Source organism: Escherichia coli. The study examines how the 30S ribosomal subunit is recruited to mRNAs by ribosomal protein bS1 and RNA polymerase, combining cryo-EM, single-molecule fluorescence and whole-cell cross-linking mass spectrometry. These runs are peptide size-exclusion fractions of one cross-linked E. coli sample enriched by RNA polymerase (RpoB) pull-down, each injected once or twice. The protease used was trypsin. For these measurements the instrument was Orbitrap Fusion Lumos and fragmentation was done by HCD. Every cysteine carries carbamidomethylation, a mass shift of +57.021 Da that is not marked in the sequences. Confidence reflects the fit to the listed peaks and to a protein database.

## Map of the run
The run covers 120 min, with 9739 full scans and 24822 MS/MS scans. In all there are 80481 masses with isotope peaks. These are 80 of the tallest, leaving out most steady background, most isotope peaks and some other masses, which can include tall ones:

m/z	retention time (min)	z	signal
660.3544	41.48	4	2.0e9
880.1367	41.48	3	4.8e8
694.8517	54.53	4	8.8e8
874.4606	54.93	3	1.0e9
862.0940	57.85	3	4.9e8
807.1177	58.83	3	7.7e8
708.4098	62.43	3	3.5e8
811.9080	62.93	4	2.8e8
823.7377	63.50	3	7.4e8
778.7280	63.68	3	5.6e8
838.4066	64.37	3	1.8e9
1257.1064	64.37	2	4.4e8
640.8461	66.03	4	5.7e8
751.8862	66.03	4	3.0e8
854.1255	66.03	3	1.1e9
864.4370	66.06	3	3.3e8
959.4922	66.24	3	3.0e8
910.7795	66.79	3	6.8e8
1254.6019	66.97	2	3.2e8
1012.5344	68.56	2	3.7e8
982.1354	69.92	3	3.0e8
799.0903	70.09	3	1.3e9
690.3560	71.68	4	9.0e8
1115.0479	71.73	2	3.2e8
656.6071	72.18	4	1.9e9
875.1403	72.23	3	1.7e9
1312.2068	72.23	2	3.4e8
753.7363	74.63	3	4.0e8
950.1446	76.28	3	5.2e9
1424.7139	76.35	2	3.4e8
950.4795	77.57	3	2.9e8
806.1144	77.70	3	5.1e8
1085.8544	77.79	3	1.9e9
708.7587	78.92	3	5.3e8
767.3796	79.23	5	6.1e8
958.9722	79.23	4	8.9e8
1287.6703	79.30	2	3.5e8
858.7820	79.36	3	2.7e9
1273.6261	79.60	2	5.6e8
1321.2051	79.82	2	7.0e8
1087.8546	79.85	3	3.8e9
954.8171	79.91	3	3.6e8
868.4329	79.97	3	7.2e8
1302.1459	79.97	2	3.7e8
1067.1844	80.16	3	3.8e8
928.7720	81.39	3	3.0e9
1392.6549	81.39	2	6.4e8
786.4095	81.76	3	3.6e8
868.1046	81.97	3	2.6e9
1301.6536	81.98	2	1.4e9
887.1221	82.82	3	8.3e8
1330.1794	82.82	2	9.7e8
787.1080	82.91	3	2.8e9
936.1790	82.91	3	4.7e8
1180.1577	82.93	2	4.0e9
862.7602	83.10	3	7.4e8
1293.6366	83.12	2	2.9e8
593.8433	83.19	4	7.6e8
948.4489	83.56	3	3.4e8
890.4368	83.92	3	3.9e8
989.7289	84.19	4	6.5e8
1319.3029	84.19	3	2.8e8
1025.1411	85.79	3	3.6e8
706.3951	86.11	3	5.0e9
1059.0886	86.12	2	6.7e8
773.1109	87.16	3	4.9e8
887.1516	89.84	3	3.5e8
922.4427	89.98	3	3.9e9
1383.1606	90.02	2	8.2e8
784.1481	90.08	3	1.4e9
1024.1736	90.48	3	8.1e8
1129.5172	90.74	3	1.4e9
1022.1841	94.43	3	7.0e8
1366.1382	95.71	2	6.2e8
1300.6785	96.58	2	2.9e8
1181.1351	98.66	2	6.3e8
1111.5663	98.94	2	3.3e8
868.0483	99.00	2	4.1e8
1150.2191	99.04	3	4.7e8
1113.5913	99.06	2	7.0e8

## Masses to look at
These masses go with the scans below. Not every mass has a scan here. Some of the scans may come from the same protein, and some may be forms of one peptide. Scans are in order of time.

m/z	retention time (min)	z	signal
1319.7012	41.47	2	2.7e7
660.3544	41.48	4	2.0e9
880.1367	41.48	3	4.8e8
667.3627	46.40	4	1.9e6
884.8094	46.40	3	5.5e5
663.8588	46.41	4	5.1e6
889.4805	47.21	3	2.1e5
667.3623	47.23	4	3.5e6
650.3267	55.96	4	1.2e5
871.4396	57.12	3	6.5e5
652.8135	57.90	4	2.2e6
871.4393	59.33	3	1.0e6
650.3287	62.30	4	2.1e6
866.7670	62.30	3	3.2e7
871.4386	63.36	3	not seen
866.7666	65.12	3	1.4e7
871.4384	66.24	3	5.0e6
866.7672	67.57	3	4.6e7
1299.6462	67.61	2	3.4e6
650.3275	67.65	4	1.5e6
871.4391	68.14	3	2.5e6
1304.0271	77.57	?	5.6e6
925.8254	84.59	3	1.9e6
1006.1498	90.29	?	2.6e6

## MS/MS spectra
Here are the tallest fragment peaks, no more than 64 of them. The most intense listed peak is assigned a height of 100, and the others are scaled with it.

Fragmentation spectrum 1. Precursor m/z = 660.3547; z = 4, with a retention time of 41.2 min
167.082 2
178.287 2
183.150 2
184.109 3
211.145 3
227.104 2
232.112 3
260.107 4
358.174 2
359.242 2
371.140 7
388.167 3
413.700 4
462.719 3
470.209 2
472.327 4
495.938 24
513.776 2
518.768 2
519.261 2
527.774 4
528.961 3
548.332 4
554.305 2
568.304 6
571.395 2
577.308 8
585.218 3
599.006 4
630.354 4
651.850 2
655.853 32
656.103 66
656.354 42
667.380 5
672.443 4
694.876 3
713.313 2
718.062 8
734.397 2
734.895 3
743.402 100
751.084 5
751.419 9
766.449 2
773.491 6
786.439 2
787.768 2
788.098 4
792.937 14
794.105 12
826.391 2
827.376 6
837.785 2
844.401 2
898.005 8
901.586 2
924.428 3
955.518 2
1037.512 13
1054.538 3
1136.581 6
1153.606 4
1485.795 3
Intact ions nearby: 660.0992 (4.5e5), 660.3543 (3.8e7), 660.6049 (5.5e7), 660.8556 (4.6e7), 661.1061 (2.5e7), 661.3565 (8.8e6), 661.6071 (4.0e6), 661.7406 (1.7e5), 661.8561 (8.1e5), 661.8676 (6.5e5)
Call: QMQVGGKDPLVPEENDKTTVIALR (99%)
Assignments:
183.150  PL-CO internal
211.145  PL internal
227.104  PE internal
232.112  a2
260.107  b2
358.174  NDK internal
359.242  y3
371.140  b3-NH3
388.167  b3
413.700  b8-H2O 2+
462.719  b9-NH3 2+
470.209  b4-NH3
472.327  y4
495.938  y13 3+
518.768  b10-H2O 2+
519.261  b10-NH3 2+
527.774  b10 2+
528.961  y14 3+
568.304  b11-H2O 2+
571.395  y5
577.308  b11 2+
585.218  PEEND internal
599.006  y16 3+
630.354  y11 2+
655.853  precursor-H2O 4+
656.103  precursor-NH3 4+
656.354  precursor-NH3 4+ isotope
672.443  y6
694.876  y12 2+
713.313  PEENDK internal
718.062  y20 3+
734.397  y13-H2O 2+
734.895  y13-NH3 2+
743.402  y13 2+
751.084  y21 3+
751.419  y21 3+ isotope
773.491  y7
792.937  y14 2+
826.391  b8-H2O
827.376  b8-NH3
844.401  b8
898.005  y16 2+
901.586  y8
924.428  b9-NH3
955.518  y17 2+
1037.512  b10-NH3
1054.538  b10
1136.581  b11-NH3
1153.606  b11
1485.795  y13

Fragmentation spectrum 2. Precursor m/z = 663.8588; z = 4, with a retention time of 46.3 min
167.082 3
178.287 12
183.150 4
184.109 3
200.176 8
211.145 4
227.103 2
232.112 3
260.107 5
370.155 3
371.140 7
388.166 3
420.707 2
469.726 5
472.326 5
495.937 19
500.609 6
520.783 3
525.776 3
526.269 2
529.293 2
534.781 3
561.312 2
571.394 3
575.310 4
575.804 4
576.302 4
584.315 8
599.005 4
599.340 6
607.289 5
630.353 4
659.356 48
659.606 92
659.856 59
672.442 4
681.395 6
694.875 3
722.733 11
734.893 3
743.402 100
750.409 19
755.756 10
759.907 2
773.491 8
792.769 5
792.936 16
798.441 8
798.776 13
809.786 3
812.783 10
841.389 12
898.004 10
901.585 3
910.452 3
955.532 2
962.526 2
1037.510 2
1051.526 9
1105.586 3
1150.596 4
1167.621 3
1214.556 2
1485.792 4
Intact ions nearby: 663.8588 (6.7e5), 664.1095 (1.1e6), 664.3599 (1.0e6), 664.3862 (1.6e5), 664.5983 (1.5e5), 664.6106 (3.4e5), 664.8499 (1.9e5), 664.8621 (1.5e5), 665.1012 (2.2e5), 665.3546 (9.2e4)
Compared with scan 1, this peptide measures about 14.02 Da heavier. Recurring here: scan 1's y11 2+, y12 2+, y13, y13 2+, y13 3+, y14 2+, y16 2+ and y16 3+. Moved by the same mass, divided by the ion's charge: that scan's b10 2+ to 534.781, b11 to 1167.621, b11 2+ to 584.315, y17 2+ to 962.526, y20 3+ to 722.733.
Call: QMQVGGKD[Methyl]PLVPEENDKTTVIALR (90%)
Assignments:
183.150  PL-CO internal
211.145  PL internal
227.103  D[Methyl]P internal
232.112  a2
260.107  b2
370.155  b3-H2O
371.140  b3-NH3
388.166  b3
420.707  b8-H2O 2+
469.726  b9-NH3 2+
472.326  y4
495.937  y13 3+
525.776  b10-H2O 2+
526.269  b10-NH3 2+
534.781  b10 2+
571.394  y5
575.310  b11-H2O 2+
575.804  b11-NH3 2+
576.302  b11-NH3 2+ isotope
584.315  b11 2+
599.005  y16 3+
599.340  y16 3+ isotope
630.353  y11 2+
659.356  precursor-H2O 4+
659.606  precursor-NH3 4+
659.856  precursor-NH3 4+ isotope
672.442  y6
694.875  y12 2+
722.733  y20 3+
734.893  y13-NH3 2+
743.402  y13 2+
755.756  y21 3+
773.491  y7
792.936  y14 2+
798.441  y22 3+
798.776  y22 3+ isotope
841.389  b8-NH3
898.004  y16 2+
901.585  y8
962.526  y17 2+
1051.526  b10-NH3
1150.596  b11-NH3
1167.621  b11
1485.792  y13

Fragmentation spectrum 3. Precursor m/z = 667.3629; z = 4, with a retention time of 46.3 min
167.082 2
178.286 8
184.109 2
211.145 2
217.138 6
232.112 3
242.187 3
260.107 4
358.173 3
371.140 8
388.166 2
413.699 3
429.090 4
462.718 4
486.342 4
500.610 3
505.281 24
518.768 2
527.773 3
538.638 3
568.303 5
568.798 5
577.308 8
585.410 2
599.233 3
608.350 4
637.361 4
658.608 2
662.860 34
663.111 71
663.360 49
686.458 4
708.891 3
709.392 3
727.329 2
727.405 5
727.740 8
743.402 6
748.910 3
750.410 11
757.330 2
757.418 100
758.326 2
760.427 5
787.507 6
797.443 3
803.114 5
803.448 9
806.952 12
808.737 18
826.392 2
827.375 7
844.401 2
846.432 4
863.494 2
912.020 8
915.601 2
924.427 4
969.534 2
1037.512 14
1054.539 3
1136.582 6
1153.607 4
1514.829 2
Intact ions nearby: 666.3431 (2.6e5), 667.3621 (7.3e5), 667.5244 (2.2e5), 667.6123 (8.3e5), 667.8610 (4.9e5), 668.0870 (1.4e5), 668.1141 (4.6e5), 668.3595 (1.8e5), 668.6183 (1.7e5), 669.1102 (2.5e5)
Relative to scan 2, the neutral mass is about 14.02 Da heavier. The peaks in common include that scan's b2 and b3. Moved by the same mass: scan 2's y4 to 486.342, y5 to 585.410, y6 to 686.458, y7 to 787.507, y8 to 915.601.
Call: QMQVGGKDPLVPE[Methyl]ENDKTTVIALR[Methyl] (80%); alternatively QMQVGGKDPLVPEE[Methyl]NDKTTVIALR[Methyl] (5%)
Localization is not certain.
Assignments for the leading candidate:
211.145  PL internal
232.112  a2
260.107  b2
358.173  NDK internal
371.140  b3-NH3
388.166  b3
413.699  b8-H2O 2+
462.718  b9-NH3 2+
486.342  y4
505.281  y13 3+
518.768  b10-H2O 2+
527.773  b10 2+
568.303  b11-H2O 2+
568.798  b11-NH3 2+
577.308  b11 2+
585.410  y5
599.233  PE[Methyl]END internal
608.350  y16 3+
637.361  y11 2+
662.860  precursor-H2O 4+
663.111  precursor-NH3 4+
663.360  precursor-NH3 4+ isotope
686.458  y6
708.891  y12 2+
709.392  y12 2+ isotope
727.329  PE[Methyl]ENDK internal
727.405  y20 3+
727.740  y20 3+ isotope
748.910  y13-NH3 2+
757.418  y13 2+
760.427  y21 3+
787.507  y7
803.114  y22 3+
803.448  y22 3+ isotope
806.952  y14 2+
826.392  b8-H2O
827.375  b8-NH3
844.401  b8
863.494  y15 2+
912.020  y16 2+
915.601  y8
924.427  b9-NH3
969.534  y17 2+
1037.512  b10-NH3
1054.539  b10
1136.582  b11-NH3
1153.607  b11

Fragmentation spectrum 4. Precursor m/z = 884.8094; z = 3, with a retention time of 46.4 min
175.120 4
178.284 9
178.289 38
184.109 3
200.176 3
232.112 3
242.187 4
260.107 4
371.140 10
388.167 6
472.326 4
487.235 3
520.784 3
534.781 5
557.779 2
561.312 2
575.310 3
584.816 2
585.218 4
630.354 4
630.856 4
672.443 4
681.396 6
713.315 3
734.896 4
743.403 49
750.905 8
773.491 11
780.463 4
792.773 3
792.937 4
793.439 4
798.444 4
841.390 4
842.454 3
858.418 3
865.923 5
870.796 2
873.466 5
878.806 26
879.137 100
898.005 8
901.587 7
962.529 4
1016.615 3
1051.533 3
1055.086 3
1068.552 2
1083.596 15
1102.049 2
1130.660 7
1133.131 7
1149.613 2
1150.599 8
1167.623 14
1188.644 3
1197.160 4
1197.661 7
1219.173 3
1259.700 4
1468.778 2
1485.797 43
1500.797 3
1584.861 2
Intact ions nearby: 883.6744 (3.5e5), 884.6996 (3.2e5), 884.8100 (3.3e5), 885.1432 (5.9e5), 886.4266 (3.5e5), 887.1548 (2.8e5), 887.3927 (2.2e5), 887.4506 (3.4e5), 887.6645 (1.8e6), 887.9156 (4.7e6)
The same neutral mass and time as scan 2, whose y8, y11 2+, y13, y13 2+, y14 2+, y16 2+, y17 2+ and y22 3+ recur. So this is probably the same peptide, though this scan can't settle it alone.
Call: none found

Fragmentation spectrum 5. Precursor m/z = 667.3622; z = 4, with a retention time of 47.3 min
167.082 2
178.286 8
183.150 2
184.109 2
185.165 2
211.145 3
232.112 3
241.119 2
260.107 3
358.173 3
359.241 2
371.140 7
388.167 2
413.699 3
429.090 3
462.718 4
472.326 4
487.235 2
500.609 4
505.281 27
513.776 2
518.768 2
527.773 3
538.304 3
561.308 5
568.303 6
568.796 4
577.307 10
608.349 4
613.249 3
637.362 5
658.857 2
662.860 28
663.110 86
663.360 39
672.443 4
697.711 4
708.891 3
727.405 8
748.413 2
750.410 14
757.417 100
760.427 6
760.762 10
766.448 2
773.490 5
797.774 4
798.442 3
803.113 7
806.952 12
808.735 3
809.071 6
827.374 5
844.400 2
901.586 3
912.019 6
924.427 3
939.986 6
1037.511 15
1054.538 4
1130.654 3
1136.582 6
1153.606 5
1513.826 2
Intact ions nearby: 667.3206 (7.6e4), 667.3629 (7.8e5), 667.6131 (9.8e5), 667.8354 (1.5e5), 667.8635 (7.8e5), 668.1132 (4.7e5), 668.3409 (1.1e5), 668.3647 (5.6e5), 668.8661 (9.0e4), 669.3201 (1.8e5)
Relative to scan 2, the neutral mass is about 14.01 Da heavier. The peaks in common include that scan's b2, b3, y4, y6, y7 and y8. Moved by the same mass, divided by the ion's charge: that scan's y11 2+ to 637.362, y20 3+ to 727.405, y21 3+ to 760.427, y22 3+ to 803.113.
Call: QMQVGGKDPLVPE[Methyl]E[Methyl]NDKTTVIALR (85%)
Assignments:
183.150  PL-CO internal
211.145  PL internal
232.112  a2
241.119  PE[Methyl] internal
260.107  b2
358.173  NDK internal
359.241  y3
371.140  b3-NH3
388.167  b3
413.699  b8-H2O 2+
462.718  b9-NH3 2+
472.326  y4
487.235  b4
505.281  y13 3+
518.768  b10-H2O 2+
527.773  b10 2+
538.304  y14 3+
568.303  b11-H2O 2+
568.796  b11-NH3 2+
577.307  b11 2+
608.349  y16 3+
613.249  PE[Methyl]E[Methyl]ND internal
637.362  y11 2+
662.860  precursor-H2O 4+
663.110  precursor-NH3 4+
663.360  precursor-NH3 4+ isotope
672.443  y6
708.891  y12 2+
727.405  y20 3+
748.413  y13-H2O 2+
757.417  y13 2+
760.427  y21 3+
760.762  y21 3+ isotope
773.490  y7
798.442  y14-NH3 2+
803.113  y22 3+
806.952  y14 2+
827.374  b8-NH3
844.400  b8
901.586  y8
912.019  y16 2+
924.427  b9-NH3
1037.511  b10-NH3
1054.538  b10
1130.654  y10
1136.582  b11-NH3
1153.606  b11
1513.826  y13

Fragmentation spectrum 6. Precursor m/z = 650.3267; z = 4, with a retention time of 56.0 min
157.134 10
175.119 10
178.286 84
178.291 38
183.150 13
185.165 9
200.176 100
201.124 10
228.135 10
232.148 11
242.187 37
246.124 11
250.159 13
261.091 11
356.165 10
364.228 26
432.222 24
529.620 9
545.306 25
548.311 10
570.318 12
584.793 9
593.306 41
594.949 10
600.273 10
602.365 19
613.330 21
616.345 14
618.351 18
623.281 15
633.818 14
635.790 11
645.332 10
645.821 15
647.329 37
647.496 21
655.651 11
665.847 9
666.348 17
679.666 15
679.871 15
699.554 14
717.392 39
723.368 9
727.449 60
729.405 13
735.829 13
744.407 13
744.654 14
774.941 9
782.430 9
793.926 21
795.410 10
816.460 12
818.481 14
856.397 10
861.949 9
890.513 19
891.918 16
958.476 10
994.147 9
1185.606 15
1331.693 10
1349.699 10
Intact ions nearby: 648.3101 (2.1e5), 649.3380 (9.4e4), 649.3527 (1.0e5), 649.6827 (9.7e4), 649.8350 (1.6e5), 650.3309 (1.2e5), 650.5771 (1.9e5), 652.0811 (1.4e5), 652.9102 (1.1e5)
Call: ERQEQQEQE[Methyl]AAELQAVTAIAEGR (10%); alternatively ERQEQQE[Methyl]QEAAELQAVTAIAEGR (10%); alternatively E[Methyl]RQEQQEQEAAELQAVTAIAEGR (10%); alternatively ERQE[Methyl]QQEQEAAELQAVTAIAEGR (10%)
Localization is not certain.
Assignments for the leading candidate:
175.119  y1
432.222  y4
545.306  y5
600.273  b9 2+
616.345  y6
635.790  b10 2+
645.821  precursor-H2O 4+
717.392  y7
735.829  b12 2+
816.460  y8
856.397  b14 2+
891.918  b15 2+

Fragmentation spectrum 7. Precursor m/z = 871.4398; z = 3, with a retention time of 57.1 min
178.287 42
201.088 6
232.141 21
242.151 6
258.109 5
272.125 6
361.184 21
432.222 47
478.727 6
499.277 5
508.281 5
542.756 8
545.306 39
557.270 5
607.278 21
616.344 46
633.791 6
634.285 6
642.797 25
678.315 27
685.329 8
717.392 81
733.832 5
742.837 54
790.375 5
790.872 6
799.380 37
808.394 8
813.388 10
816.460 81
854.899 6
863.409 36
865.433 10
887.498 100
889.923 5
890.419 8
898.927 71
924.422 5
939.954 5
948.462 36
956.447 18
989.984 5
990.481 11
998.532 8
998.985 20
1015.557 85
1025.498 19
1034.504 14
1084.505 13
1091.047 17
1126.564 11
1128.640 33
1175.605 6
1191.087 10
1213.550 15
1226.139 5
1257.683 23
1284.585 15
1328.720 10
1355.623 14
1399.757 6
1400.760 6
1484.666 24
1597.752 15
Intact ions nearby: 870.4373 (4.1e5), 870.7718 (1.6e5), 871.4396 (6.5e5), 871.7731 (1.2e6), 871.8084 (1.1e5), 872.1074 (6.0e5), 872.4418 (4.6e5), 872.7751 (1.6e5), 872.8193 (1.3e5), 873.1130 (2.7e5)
Call: E[Methyl]RQEQQE[Methyl]QEAAELQAVTAIAEGR (35%); alternatively ERQE[Methyl]QQE[Methyl]QEAAELQAVTAIAEGR (35%); alternatively ER[Methyl]QEQQE[Methyl]QEAAELQAVTAIAEGR (20%)
Localization is not certain.
Assignments for the leading candidate:
201.088  EA internal
232.141  y2
242.151  LQ internal
258.109  QE internal
272.125  QE[Methyl] internal
361.184  y3
432.222  y4
478.727  b7 2+
499.277  y10-H2O 2+
508.281  y10 2+
542.756  b8 2+
545.306  y5
557.270  b4
607.278  b9 2+
616.344  y6
633.791  b10-H2O 2+
634.285  b10-NH3 2+
642.797  b10 2+
678.315  b11 2+
685.329  b5
717.392  y7
733.832  b12-H2O 2+
742.837  b12 2+
790.375  b13-H2O 2+
790.872  b13-NH3 2+
799.380  b13 2+
813.388  b6
816.460  y8
854.899  b14-NH3 2+
863.409  b14 2+
865.433  precursor-H2O 3+
887.498  y9
889.923  b15-H2O 2+
890.419  b15-NH3 2+
898.927  b15 2+
939.954  b16-NH3 2+
948.462  b16 2+
956.447  b7
989.984  b17-H2O 2+
990.481  b17-NH3 2+
998.532  y10-NH3
998.985  b17 2+
1015.557  y10
1025.498  b18-H2O 2+
1034.504  b18 2+
1084.505  b8
1091.047  b19 2+
1126.564  b20 2+
1128.640  y11
1191.087  b21 2+
1213.550  b9
1257.683  y12
1284.585  b10
1328.720  y13
1355.623  b11
1399.757  y14
1400.760  y14 isotope
1484.666  b12
1597.752  b13

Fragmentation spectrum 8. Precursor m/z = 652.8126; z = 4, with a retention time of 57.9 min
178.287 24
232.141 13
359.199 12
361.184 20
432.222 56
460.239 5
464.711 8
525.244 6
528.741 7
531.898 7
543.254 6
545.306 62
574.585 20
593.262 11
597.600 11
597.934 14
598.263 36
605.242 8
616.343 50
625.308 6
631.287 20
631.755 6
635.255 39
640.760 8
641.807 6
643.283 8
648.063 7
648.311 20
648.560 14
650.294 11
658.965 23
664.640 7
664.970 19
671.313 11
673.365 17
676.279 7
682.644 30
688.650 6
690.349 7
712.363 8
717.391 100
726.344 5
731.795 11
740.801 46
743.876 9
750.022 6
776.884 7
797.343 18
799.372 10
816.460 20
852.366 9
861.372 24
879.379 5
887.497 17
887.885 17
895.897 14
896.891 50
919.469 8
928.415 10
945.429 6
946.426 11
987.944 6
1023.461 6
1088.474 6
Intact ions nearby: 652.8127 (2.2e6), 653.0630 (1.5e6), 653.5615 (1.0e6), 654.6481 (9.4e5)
Call: unassigned

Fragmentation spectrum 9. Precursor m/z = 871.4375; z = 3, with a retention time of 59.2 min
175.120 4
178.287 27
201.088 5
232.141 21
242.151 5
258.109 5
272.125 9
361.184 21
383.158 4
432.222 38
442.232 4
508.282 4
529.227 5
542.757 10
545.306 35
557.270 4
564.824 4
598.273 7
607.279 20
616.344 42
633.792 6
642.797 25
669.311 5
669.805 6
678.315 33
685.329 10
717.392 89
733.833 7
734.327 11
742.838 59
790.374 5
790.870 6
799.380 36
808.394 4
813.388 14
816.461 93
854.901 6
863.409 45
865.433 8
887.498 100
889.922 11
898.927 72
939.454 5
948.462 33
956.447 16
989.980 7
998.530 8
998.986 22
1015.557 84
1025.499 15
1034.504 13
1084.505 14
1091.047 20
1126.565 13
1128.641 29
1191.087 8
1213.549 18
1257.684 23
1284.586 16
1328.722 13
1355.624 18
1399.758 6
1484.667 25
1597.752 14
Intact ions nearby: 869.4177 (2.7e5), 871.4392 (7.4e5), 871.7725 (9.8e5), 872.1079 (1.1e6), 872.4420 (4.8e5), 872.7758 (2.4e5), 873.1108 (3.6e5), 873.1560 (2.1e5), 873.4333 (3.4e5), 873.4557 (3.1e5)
Call: ERQE[Methyl]QQE[Methyl]QEAAELQAVTAIAEGR (35%); alternatively E[Methyl]RQEQQE[Methyl]QEAAELQAVTAIAEGR (35%); alternatively ER[Methyl]QEQQE[Methyl]QEAAELQAVTAIAEGR (20%)
Localization is not certain.
Assignments for the leading candidate:
175.120  y1
201.088  EA internal
232.141  y2
242.151  LQ internal
258.109  QE internal
272.125  QE[Methyl] internal
361.184  y3
432.222  y4
442.232  AELQ internal
508.282  y10 2+
529.227  QE[Methyl]QE internal
542.757  b8 2+
545.306  y5
557.270  b4
564.824  y11 2+
598.273  b9-H2O 2+
607.279  b9 2+
616.344  y6
633.792  b10-H2O 2+
642.797  b10 2+
669.311  b11-H2O 2+
669.805  b11-NH3 2+
678.315  b11 2+
685.329  b5
717.392  y7
733.833  b12-H2O 2+
734.327  b12-NH3 2+
742.838  b12 2+
790.374  b13-H2O 2+
790.870  b13-NH3 2+
799.380  b13 2+
813.388  b6
816.461  y8
854.901  b14-NH3 2+
863.409  b14 2+
865.433  precursor-H2O 3+
887.498  y9
889.922  b15-H2O 2+
898.927  b15 2+
939.454  b16-H2O 2+
948.462  b16 2+
956.447  b7
989.980  b17-H2O 2+
998.530  y10-NH3
998.986  b17 2+
1015.557  y10
1025.499  b18-H2O 2+
1034.504  b18 2+
1084.505  b8
1091.047  b19 2+
1126.565  b20 2+
1128.641  y11
1191.087  b21 2+
1213.549  b9
1257.684  y12
1284.586  b10
1328.722  y13
1355.624  b11
1399.758  y14
1484.667  b12
1597.752  b13

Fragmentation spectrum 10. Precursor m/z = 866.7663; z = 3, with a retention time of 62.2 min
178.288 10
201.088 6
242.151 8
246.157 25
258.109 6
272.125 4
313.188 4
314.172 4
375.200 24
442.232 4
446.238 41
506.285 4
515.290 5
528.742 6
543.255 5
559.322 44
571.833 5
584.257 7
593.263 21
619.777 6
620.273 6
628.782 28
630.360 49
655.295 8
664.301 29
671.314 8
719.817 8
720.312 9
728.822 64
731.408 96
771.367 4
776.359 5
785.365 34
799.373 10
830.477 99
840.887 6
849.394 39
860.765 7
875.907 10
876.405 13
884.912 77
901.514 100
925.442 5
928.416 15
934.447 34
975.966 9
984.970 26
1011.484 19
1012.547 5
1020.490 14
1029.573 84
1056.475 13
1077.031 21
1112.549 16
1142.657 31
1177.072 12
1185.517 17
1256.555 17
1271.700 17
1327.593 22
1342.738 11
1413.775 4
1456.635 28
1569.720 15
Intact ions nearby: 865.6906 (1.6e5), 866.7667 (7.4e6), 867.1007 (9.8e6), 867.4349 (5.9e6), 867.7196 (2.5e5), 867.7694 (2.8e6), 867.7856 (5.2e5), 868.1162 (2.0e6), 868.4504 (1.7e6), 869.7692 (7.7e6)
Call: ERQEQQEQEAAELQAVTAIAEGR[Methyl] (60%); alternatively ERQEQQEQEAAELQAVTAIAE[Methyl]GR (30%)
Localization is not certain.
Assignments for the leading candidate:
201.088  EA internal
242.151  LQ internal
246.157  y2
258.109  QE internal
272.125  EAA internal
313.188  LQA internal
314.172  AEL internal
375.200  y3
442.232  AELQ internal
446.238  y4
506.285  y10-H2O 2+
515.290  y10 2+
528.742  b8 2+
543.255  b4
559.322  y5
571.833  y11 2+
584.257  b9-H2O 2+
593.263  b9 2+
619.777  b10-H2O 2+
620.273  b10-NH3 2+
628.782  b10 2+
630.360  y6
655.295  b11-H2O 2+
664.301  b11 2+
671.314  b5
719.817  b12-H2O 2+
720.312  b12-NH3 2+
728.822  b12 2+
731.408  y7
776.359  b13-H2O 2+
785.365  b13 2+
799.373  b6
830.477  y8
840.887  b14-NH3 2+
849.394  b14 2+
860.765  precursor-H2O 3+
875.907  b15-H2O 2+
876.405  b15-NH3 2+
884.912  b15 2+
901.514  y9
925.442  b16-H2O 2+
928.416  b7
934.447  b16 2+
975.966  b17-H2O 2+
984.970  b17 2+
1011.484  b18-H2O 2+
1012.547  y10-NH3
1020.490  b18 2+
1029.573  y10
1056.475  b8
1077.031  b19 2+
1112.549  b20 2+
1142.657  y11
1177.072  b21 2+
1185.517  b9
1256.555  b10
1271.700  y12
1327.593  b11
1342.738  y13
1413.775  y14
1456.635  b12
1569.720  b13

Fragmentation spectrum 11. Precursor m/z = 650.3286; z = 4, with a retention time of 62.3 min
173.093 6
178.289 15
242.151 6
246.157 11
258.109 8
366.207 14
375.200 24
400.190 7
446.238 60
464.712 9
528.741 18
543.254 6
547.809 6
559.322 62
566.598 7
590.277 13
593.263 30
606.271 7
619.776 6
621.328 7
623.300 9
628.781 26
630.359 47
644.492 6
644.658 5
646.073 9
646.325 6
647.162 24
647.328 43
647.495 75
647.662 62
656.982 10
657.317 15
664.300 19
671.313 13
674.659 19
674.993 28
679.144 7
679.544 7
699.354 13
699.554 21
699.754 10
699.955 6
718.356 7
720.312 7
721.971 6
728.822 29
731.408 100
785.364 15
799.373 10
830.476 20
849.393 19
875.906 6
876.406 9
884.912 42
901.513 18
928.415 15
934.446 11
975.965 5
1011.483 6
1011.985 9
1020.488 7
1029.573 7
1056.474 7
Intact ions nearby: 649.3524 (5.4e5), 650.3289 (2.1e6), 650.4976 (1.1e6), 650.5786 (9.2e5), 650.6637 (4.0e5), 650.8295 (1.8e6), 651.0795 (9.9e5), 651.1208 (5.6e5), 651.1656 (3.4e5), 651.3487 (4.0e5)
Call: ERQEQQEQEAAELQAVTAIAE[Methyl]GR (55%); alternatively ERQEQQEQEAAELQAVTAIAEGR[Methyl] (30%)
Localization is not certain.
Assignments for the leading candidate:
173.093  TA internal
242.151  LQ internal
258.109  QE internal
366.207  y7 2+
375.200  y3
400.190  b6 2+
446.238  y4
464.712  b7 2+
528.741  b8 2+
543.254  b4
559.322  y5
593.263  b9 2+
619.776  b10-H2O 2+
628.781  b10 2+
630.359  y6
646.073  precursor-NH3 4+
646.325  precursor-NH3 4+ isotope
664.300  b11 2+
671.313  b5
720.312  b12-NH3 2+
728.822  b12 2+
731.408  y7
785.364  b13 2+
799.373  b6
830.476  y8
849.393  b14 2+
875.906  b15-H2O 2+
876.406  b15-NH3 2+
884.912  b15 2+
901.513  y9
928.415  b7
934.446  b16 2+
975.965  b17-H2O 2+
1011.483  b18-H2O 2+
1011.985  b18-NH3 2+
1020.488  b18 2+
1029.573  y10
1056.474  b8

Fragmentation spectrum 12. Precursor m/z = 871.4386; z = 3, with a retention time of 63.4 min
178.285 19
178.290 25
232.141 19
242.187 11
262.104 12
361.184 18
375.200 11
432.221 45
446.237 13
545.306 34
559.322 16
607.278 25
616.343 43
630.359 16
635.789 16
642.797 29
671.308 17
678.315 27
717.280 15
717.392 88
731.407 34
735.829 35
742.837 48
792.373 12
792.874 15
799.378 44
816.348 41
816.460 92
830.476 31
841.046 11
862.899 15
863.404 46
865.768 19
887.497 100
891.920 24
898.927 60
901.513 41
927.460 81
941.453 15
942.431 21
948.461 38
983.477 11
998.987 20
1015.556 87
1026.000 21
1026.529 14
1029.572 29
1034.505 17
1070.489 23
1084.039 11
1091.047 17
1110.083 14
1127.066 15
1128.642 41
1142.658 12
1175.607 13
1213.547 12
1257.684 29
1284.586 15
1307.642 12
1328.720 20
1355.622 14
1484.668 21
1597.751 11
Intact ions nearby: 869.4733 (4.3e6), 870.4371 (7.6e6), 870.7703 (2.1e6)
Call: ERQEQQE[Methyl]QE[Methyl]AAELQAVTAIAEGR (80%)
Assignments:
232.141  y2
361.184  y3
432.221  y4
545.306  y5
607.278  b9 2+
616.343  y6
642.797  b10 2+
671.308  b5
678.315  b11 2+
717.392  y7
742.837  b12 2+
799.378  b6
816.460  y8
863.404  b14 2+
865.768  precursor-NH3 3+
887.497  y9
898.927  b15 2+
942.431  b7
948.461  b16 2+
998.987  b17 2+
1015.556  y10
1026.000  b18-NH3 2+
1026.529  y19-H2O 2+
1034.505  b18 2+
1070.489  b8
1091.047  b19 2+
1128.642  y11
1213.547  b9
1257.684  y12
1284.586  b10
1328.720  y13
1355.622  b11
1484.668  b12
1597.751  b13

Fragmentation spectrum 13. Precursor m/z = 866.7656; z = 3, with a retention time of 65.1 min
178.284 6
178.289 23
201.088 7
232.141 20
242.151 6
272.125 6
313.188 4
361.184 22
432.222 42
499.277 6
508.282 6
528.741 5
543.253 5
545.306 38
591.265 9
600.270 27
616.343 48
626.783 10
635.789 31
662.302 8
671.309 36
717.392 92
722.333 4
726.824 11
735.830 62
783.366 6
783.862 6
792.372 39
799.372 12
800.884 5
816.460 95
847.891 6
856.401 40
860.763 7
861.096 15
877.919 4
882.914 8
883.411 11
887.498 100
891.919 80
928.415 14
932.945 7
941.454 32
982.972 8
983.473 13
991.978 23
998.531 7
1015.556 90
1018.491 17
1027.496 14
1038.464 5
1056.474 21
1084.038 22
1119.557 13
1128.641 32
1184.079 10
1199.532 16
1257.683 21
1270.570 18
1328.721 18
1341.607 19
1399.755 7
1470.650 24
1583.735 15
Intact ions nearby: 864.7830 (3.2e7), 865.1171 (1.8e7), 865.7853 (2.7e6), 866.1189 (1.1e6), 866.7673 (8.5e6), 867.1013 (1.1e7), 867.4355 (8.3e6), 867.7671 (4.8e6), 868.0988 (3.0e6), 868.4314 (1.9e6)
Call: ERQEQQEQE[Methyl]AAELQAVTAIAEGR (90%)
Assignments:
201.088  AE internal
232.141  y2
242.151  LQ internal
272.125  QE[Methyl] internal
313.188  LQA internal
361.184  y3
432.222  y4
499.277  y10-H2O 2+
508.282  y10 2+
528.741  b8 2+
543.253  b4
545.306  y5
591.265  b9-H2O 2+
600.270  b9 2+
616.343  y6
626.783  b10-H2O 2+
635.789  b10 2+
662.302  b11-H2O 2+
671.309  b5
717.392  y7
726.824  b12-H2O 2+
735.830  b12 2+
783.366  b13-H2O 2+
783.862  b13-NH3 2+
792.372  b13 2+
799.372  b6
816.460  y8
847.891  b14-NH3 2+
856.401  b14 2+
860.763  precursor-H2O 3+
861.096  precursor-NH3 3+
882.914  b15-H2O 2+
883.411  b15-NH3 2+
887.498  y9
891.919  b15 2+
928.415  b7
932.945  b16-NH3 2+
941.454  b16 2+
982.972  b17-H2O 2+
983.473  b17-NH3 2+
991.978  b17 2+
998.531  y10-NH3
1015.556  y10
1018.491  b18-H2O 2+
1027.496  b18 2+
1038.464  b8-H2O
1056.474  b8
1084.038  b19 2+
1119.557  b20 2+
1128.641  y11
1184.079  b21 2+
1199.532  b9
1257.683  y12
1270.570  b10
1328.721  y13
1341.607  b11
1399.755  y14
1470.650  b12
1583.735  b13

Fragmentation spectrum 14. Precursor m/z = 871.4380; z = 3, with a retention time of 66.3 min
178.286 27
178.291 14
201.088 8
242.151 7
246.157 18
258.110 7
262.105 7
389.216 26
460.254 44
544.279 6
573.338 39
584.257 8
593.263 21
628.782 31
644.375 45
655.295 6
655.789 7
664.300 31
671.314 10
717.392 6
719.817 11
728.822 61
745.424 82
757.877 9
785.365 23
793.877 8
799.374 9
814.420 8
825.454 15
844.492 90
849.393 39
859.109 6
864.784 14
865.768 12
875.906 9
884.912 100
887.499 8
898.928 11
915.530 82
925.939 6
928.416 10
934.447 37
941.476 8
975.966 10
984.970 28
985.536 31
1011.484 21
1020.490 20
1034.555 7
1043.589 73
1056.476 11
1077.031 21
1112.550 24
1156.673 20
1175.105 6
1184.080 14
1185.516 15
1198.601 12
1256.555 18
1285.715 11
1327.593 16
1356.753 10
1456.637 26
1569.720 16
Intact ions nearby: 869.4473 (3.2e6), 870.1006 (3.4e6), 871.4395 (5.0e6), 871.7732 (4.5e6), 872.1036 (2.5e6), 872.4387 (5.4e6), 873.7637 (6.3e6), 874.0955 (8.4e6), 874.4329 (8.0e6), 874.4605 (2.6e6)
Compared with scan 13, the neutral mass is about 14.02 Da heavier. Shared peaks include scan 13's b5, b6, b7, b8 and b21 2+. Shifted by that mass: that scan's y2 to 246.157.
Call: ERQEQQEQEAAELQAVTAIAE[Methyl]GR[Methyl] (90%)
Assignments:
201.088  EA internal
242.151  LQ internal
246.157  y2
258.110  QE internal
389.216  y3
460.254  y4
573.338  y5
584.257  b9-H2O 2+
593.263  b9 2+
628.782  b10 2+
644.375  y6
655.295  b11-H2O 2+
655.789  b11-NH3 2+
664.300  b11 2+
671.314  b5
719.817  b12-H2O 2+
728.822  b12 2+
745.424  y7
785.365  b13 2+
799.374  b6
844.492  y8
849.393  b14 2+
865.768  precursor-NH3 3+
875.906  b15-H2O 2+
884.912  b15 2+
915.530  y9
925.939  b16-NH3 2+
928.416  b7
934.447  b16 2+
975.966  b17-H2O 2+
984.970  b17 2+
1011.484  b18-H2O 2+
1020.490  b18 2+
1043.589  y10
1056.476  b8
1077.031  b19 2+
1112.550  b20 2+
1156.673  y11
1184.080  b21 2+
1185.516  b9
1256.555  b10
1285.715  y12
1327.593  b11
1356.753  y13
1456.637  b12
1569.720  b13

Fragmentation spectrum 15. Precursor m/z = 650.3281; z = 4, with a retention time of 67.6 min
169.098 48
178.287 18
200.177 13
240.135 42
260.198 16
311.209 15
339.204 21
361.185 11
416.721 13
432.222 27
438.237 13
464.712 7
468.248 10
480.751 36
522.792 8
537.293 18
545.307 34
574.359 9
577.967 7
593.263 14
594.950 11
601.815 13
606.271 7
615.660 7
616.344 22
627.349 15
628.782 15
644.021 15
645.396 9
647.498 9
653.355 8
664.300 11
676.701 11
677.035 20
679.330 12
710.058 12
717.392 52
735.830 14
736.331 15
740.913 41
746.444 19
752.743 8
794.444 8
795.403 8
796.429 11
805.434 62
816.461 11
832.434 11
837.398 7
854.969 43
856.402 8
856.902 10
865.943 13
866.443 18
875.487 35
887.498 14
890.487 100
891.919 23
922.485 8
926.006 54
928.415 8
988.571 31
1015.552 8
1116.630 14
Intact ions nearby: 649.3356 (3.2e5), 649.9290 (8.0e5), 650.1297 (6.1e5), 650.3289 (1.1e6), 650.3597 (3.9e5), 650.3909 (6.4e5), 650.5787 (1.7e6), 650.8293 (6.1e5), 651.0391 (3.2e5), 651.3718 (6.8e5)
The same neutral mass as scan 13, at another charge, but 3 min later. A modification may sit on another residue here, which would move the fragments between the two sites. Shared peaks include that scan's y3, y4, y5, y6, y7, y8, y9 and y10.
Call: ERQEQQEQEAAE[Methyl]LQAVTAIAEGR (90%)
Assignments:
361.185  y3
432.222  y4
464.712  b7 2+
545.307  y5
593.263  b9 2+
616.344  y6
627.349  y12-H2O 2+
628.782  b10 2+
664.300  b11 2+
717.392  y7
735.830  b12 2+
736.331  b12 2+ isotope
816.461  y8
856.402  b14 2+
856.902  b14 2+ isotope
887.498  y9
891.919  b15 2+
928.415  b7
1015.552  y10

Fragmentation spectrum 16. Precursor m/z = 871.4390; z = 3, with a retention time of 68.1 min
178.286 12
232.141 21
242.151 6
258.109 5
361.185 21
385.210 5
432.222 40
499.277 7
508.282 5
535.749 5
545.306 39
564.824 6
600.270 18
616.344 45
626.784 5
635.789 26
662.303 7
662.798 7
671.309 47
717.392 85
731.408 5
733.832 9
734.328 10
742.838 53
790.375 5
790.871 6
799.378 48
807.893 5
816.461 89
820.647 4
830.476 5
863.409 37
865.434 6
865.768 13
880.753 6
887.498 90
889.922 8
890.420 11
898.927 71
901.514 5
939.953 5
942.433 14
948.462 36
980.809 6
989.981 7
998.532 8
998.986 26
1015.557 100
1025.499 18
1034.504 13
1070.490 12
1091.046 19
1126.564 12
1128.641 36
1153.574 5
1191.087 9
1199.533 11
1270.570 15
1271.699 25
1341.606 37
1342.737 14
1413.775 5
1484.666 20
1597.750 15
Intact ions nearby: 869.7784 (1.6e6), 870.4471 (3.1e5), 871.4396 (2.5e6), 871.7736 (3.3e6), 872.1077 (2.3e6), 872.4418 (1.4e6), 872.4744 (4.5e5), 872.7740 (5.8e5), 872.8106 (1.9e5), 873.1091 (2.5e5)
Relative to scan 15, the neutral mass is about 14.01 Da heavier. The peaks in common include that scan's y3, y4, y5, y6, y7, y8, y9 and y10. Shifted by that mass, divided by the ion's charge: that scan's b7 to 942.433, b9 2+ to 600.270, b10 2+ to 635.789, b12 2+ to 742.838, b14 2+ to 863.409.
Call: ERQEQQE[Methyl]QEAAE[Methyl]LQAVTAIAEGR (60%); alternatively ERQE[Methyl]QQEQEAAE[Methyl]LQAVTAIAEGR (10%); alternatively E[Methyl]RQEQQEQEAAE[Methyl]LQAVTAIAEGR (10%); alternatively ER[Methyl]QEQQEQEAAE[Methyl]LQAVTAIAEGR (5%)
Localization is not certain.
Assignments for the leading candidate:
232.141  y2
242.151  LQ internal
258.109  QE internal
361.185  y3
385.210  E[Methyl]LQ internal
432.222  y4
499.277  y10-H2O 2+
508.282  y10 2+
535.749  b8 2+
545.306  y5
564.824  y11 2+
600.270  b9 2+
616.344  y6
626.784  b10-H2O 2+
635.789  b10 2+
662.303  b11-H2O 2+
662.798  b11-NH3 2+
671.309  b5
717.392  y7
733.832  b12-H2O 2+
734.328  b12-NH3 2+
742.838  b12 2+
790.375  b13-H2O 2+
790.871  b13-NH3 2+
799.378  b6
816.461  y8
863.409  b14 2+
865.434  precursor-H2O 3+
865.768  precursor-NH3 3+
887.498  y9
889.922  b15-H2O 2+
890.420  b15-NH3 2+
898.927  b15 2+
939.953  b16-NH3 2+
942.433  b7
948.462  b16 2+
989.981  b17-H2O 2+
998.532  y10-NH3
998.986  b17 2+
1015.557  y10
1025.499  b18-H2O 2+
1034.504  b18 2+
1070.490  b8
1091.046  b19 2+
1126.564  b20 2+
1128.641  y11
1191.087  b21 2+
1199.533  b9
1270.570  b10
1271.699  y12
1341.606  b11
1342.737  y13
1413.775  y14
1484.666  b12
1597.750  b13

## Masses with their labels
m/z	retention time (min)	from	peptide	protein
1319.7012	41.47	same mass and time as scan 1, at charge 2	QMQVGGKDPLVPEENDKTTVIALR	rpoZ
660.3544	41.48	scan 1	QMQVGGKDPLVPEENDKTTVIALR	rpoZ
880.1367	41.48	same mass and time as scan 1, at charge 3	QMQVGGKDPLVPEENDKTTVIALR	rpoZ
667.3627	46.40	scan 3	QMQVGGKDPLVPE[Methyl]ENDKTTVIALR[Methyl] (site uncertain)	rpoZ
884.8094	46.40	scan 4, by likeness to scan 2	QMQVGGKD[Methyl]PLVPEENDKTTVIALR	rpoZ
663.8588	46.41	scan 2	QMQVGGKD[Methyl]PLVPEENDKTTVIALR	rpoZ
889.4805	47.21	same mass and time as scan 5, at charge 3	QMQVGGKDPLVPE[Methyl]E[Methyl]NDKTTVIALR	rpoZ
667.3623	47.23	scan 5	QMQVGGKDPLVPE[Methyl]E[Methyl]NDKTTVIALR	rpoZ
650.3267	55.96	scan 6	ERQEQQEQE[Methyl]AAELQAVTAIAEGR (only a guess)	rpoZ, if the peptide is right
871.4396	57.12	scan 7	E[Methyl]RQEQQE[Methyl]QEAAELQAVTAIAEGR (site uncertain)	rpoZ
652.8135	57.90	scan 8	unknown	-
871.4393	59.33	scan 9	ERQE[Methyl]QQE[Methyl]QEAAELQAVTAIAEGR (site uncertain)	rpoZ
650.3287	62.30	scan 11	ERQEQQEQEAAELQAVTAIAE[Methyl]GR (site uncertain)	rpoZ
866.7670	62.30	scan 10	ERQEQQEQEAAELQAVTAIAEGR[Methyl] (site uncertain)	rpoZ
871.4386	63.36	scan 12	ERQEQQE[Methyl]QE[Methyl]AAELQAVTAIAEGR (uncertain)	rpoZ, if the peptide is right
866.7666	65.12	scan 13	ERQEQQEQE[Methyl]AAELQAVTAIAEGR	rpoZ
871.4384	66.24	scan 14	ERQEQQEQEAAELQAVTAIAE[Methyl]GR[Methyl]	rpoZ
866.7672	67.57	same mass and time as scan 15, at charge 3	ERQEQQEQEAAE[Methyl]LQAVTAIAEGR	rpoZ
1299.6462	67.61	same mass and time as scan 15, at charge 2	ERQEQQEQEAAE[Methyl]LQAVTAIAEGR	rpoZ
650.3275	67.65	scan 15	ERQEQQEQEAAE[Methyl]LQAVTAIAEGR	rpoZ
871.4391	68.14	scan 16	ERQEQQE[Methyl]QEAAE[Methyl]LQAVTAIAEGR (site uncertain)	rpoZ
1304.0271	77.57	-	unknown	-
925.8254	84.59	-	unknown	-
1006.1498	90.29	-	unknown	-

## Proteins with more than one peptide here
- Scans 1, 2, 3, 5, 7, 9, 10, 11, 13, 14, 15 and 16: 2 peptides of DNA-directed RNA polymerase subunit omega (rpoZ, P0A802). These scans cover residues 29-52 and 68-90 of its 91 residues. Scans 6 and 12 may belong here too.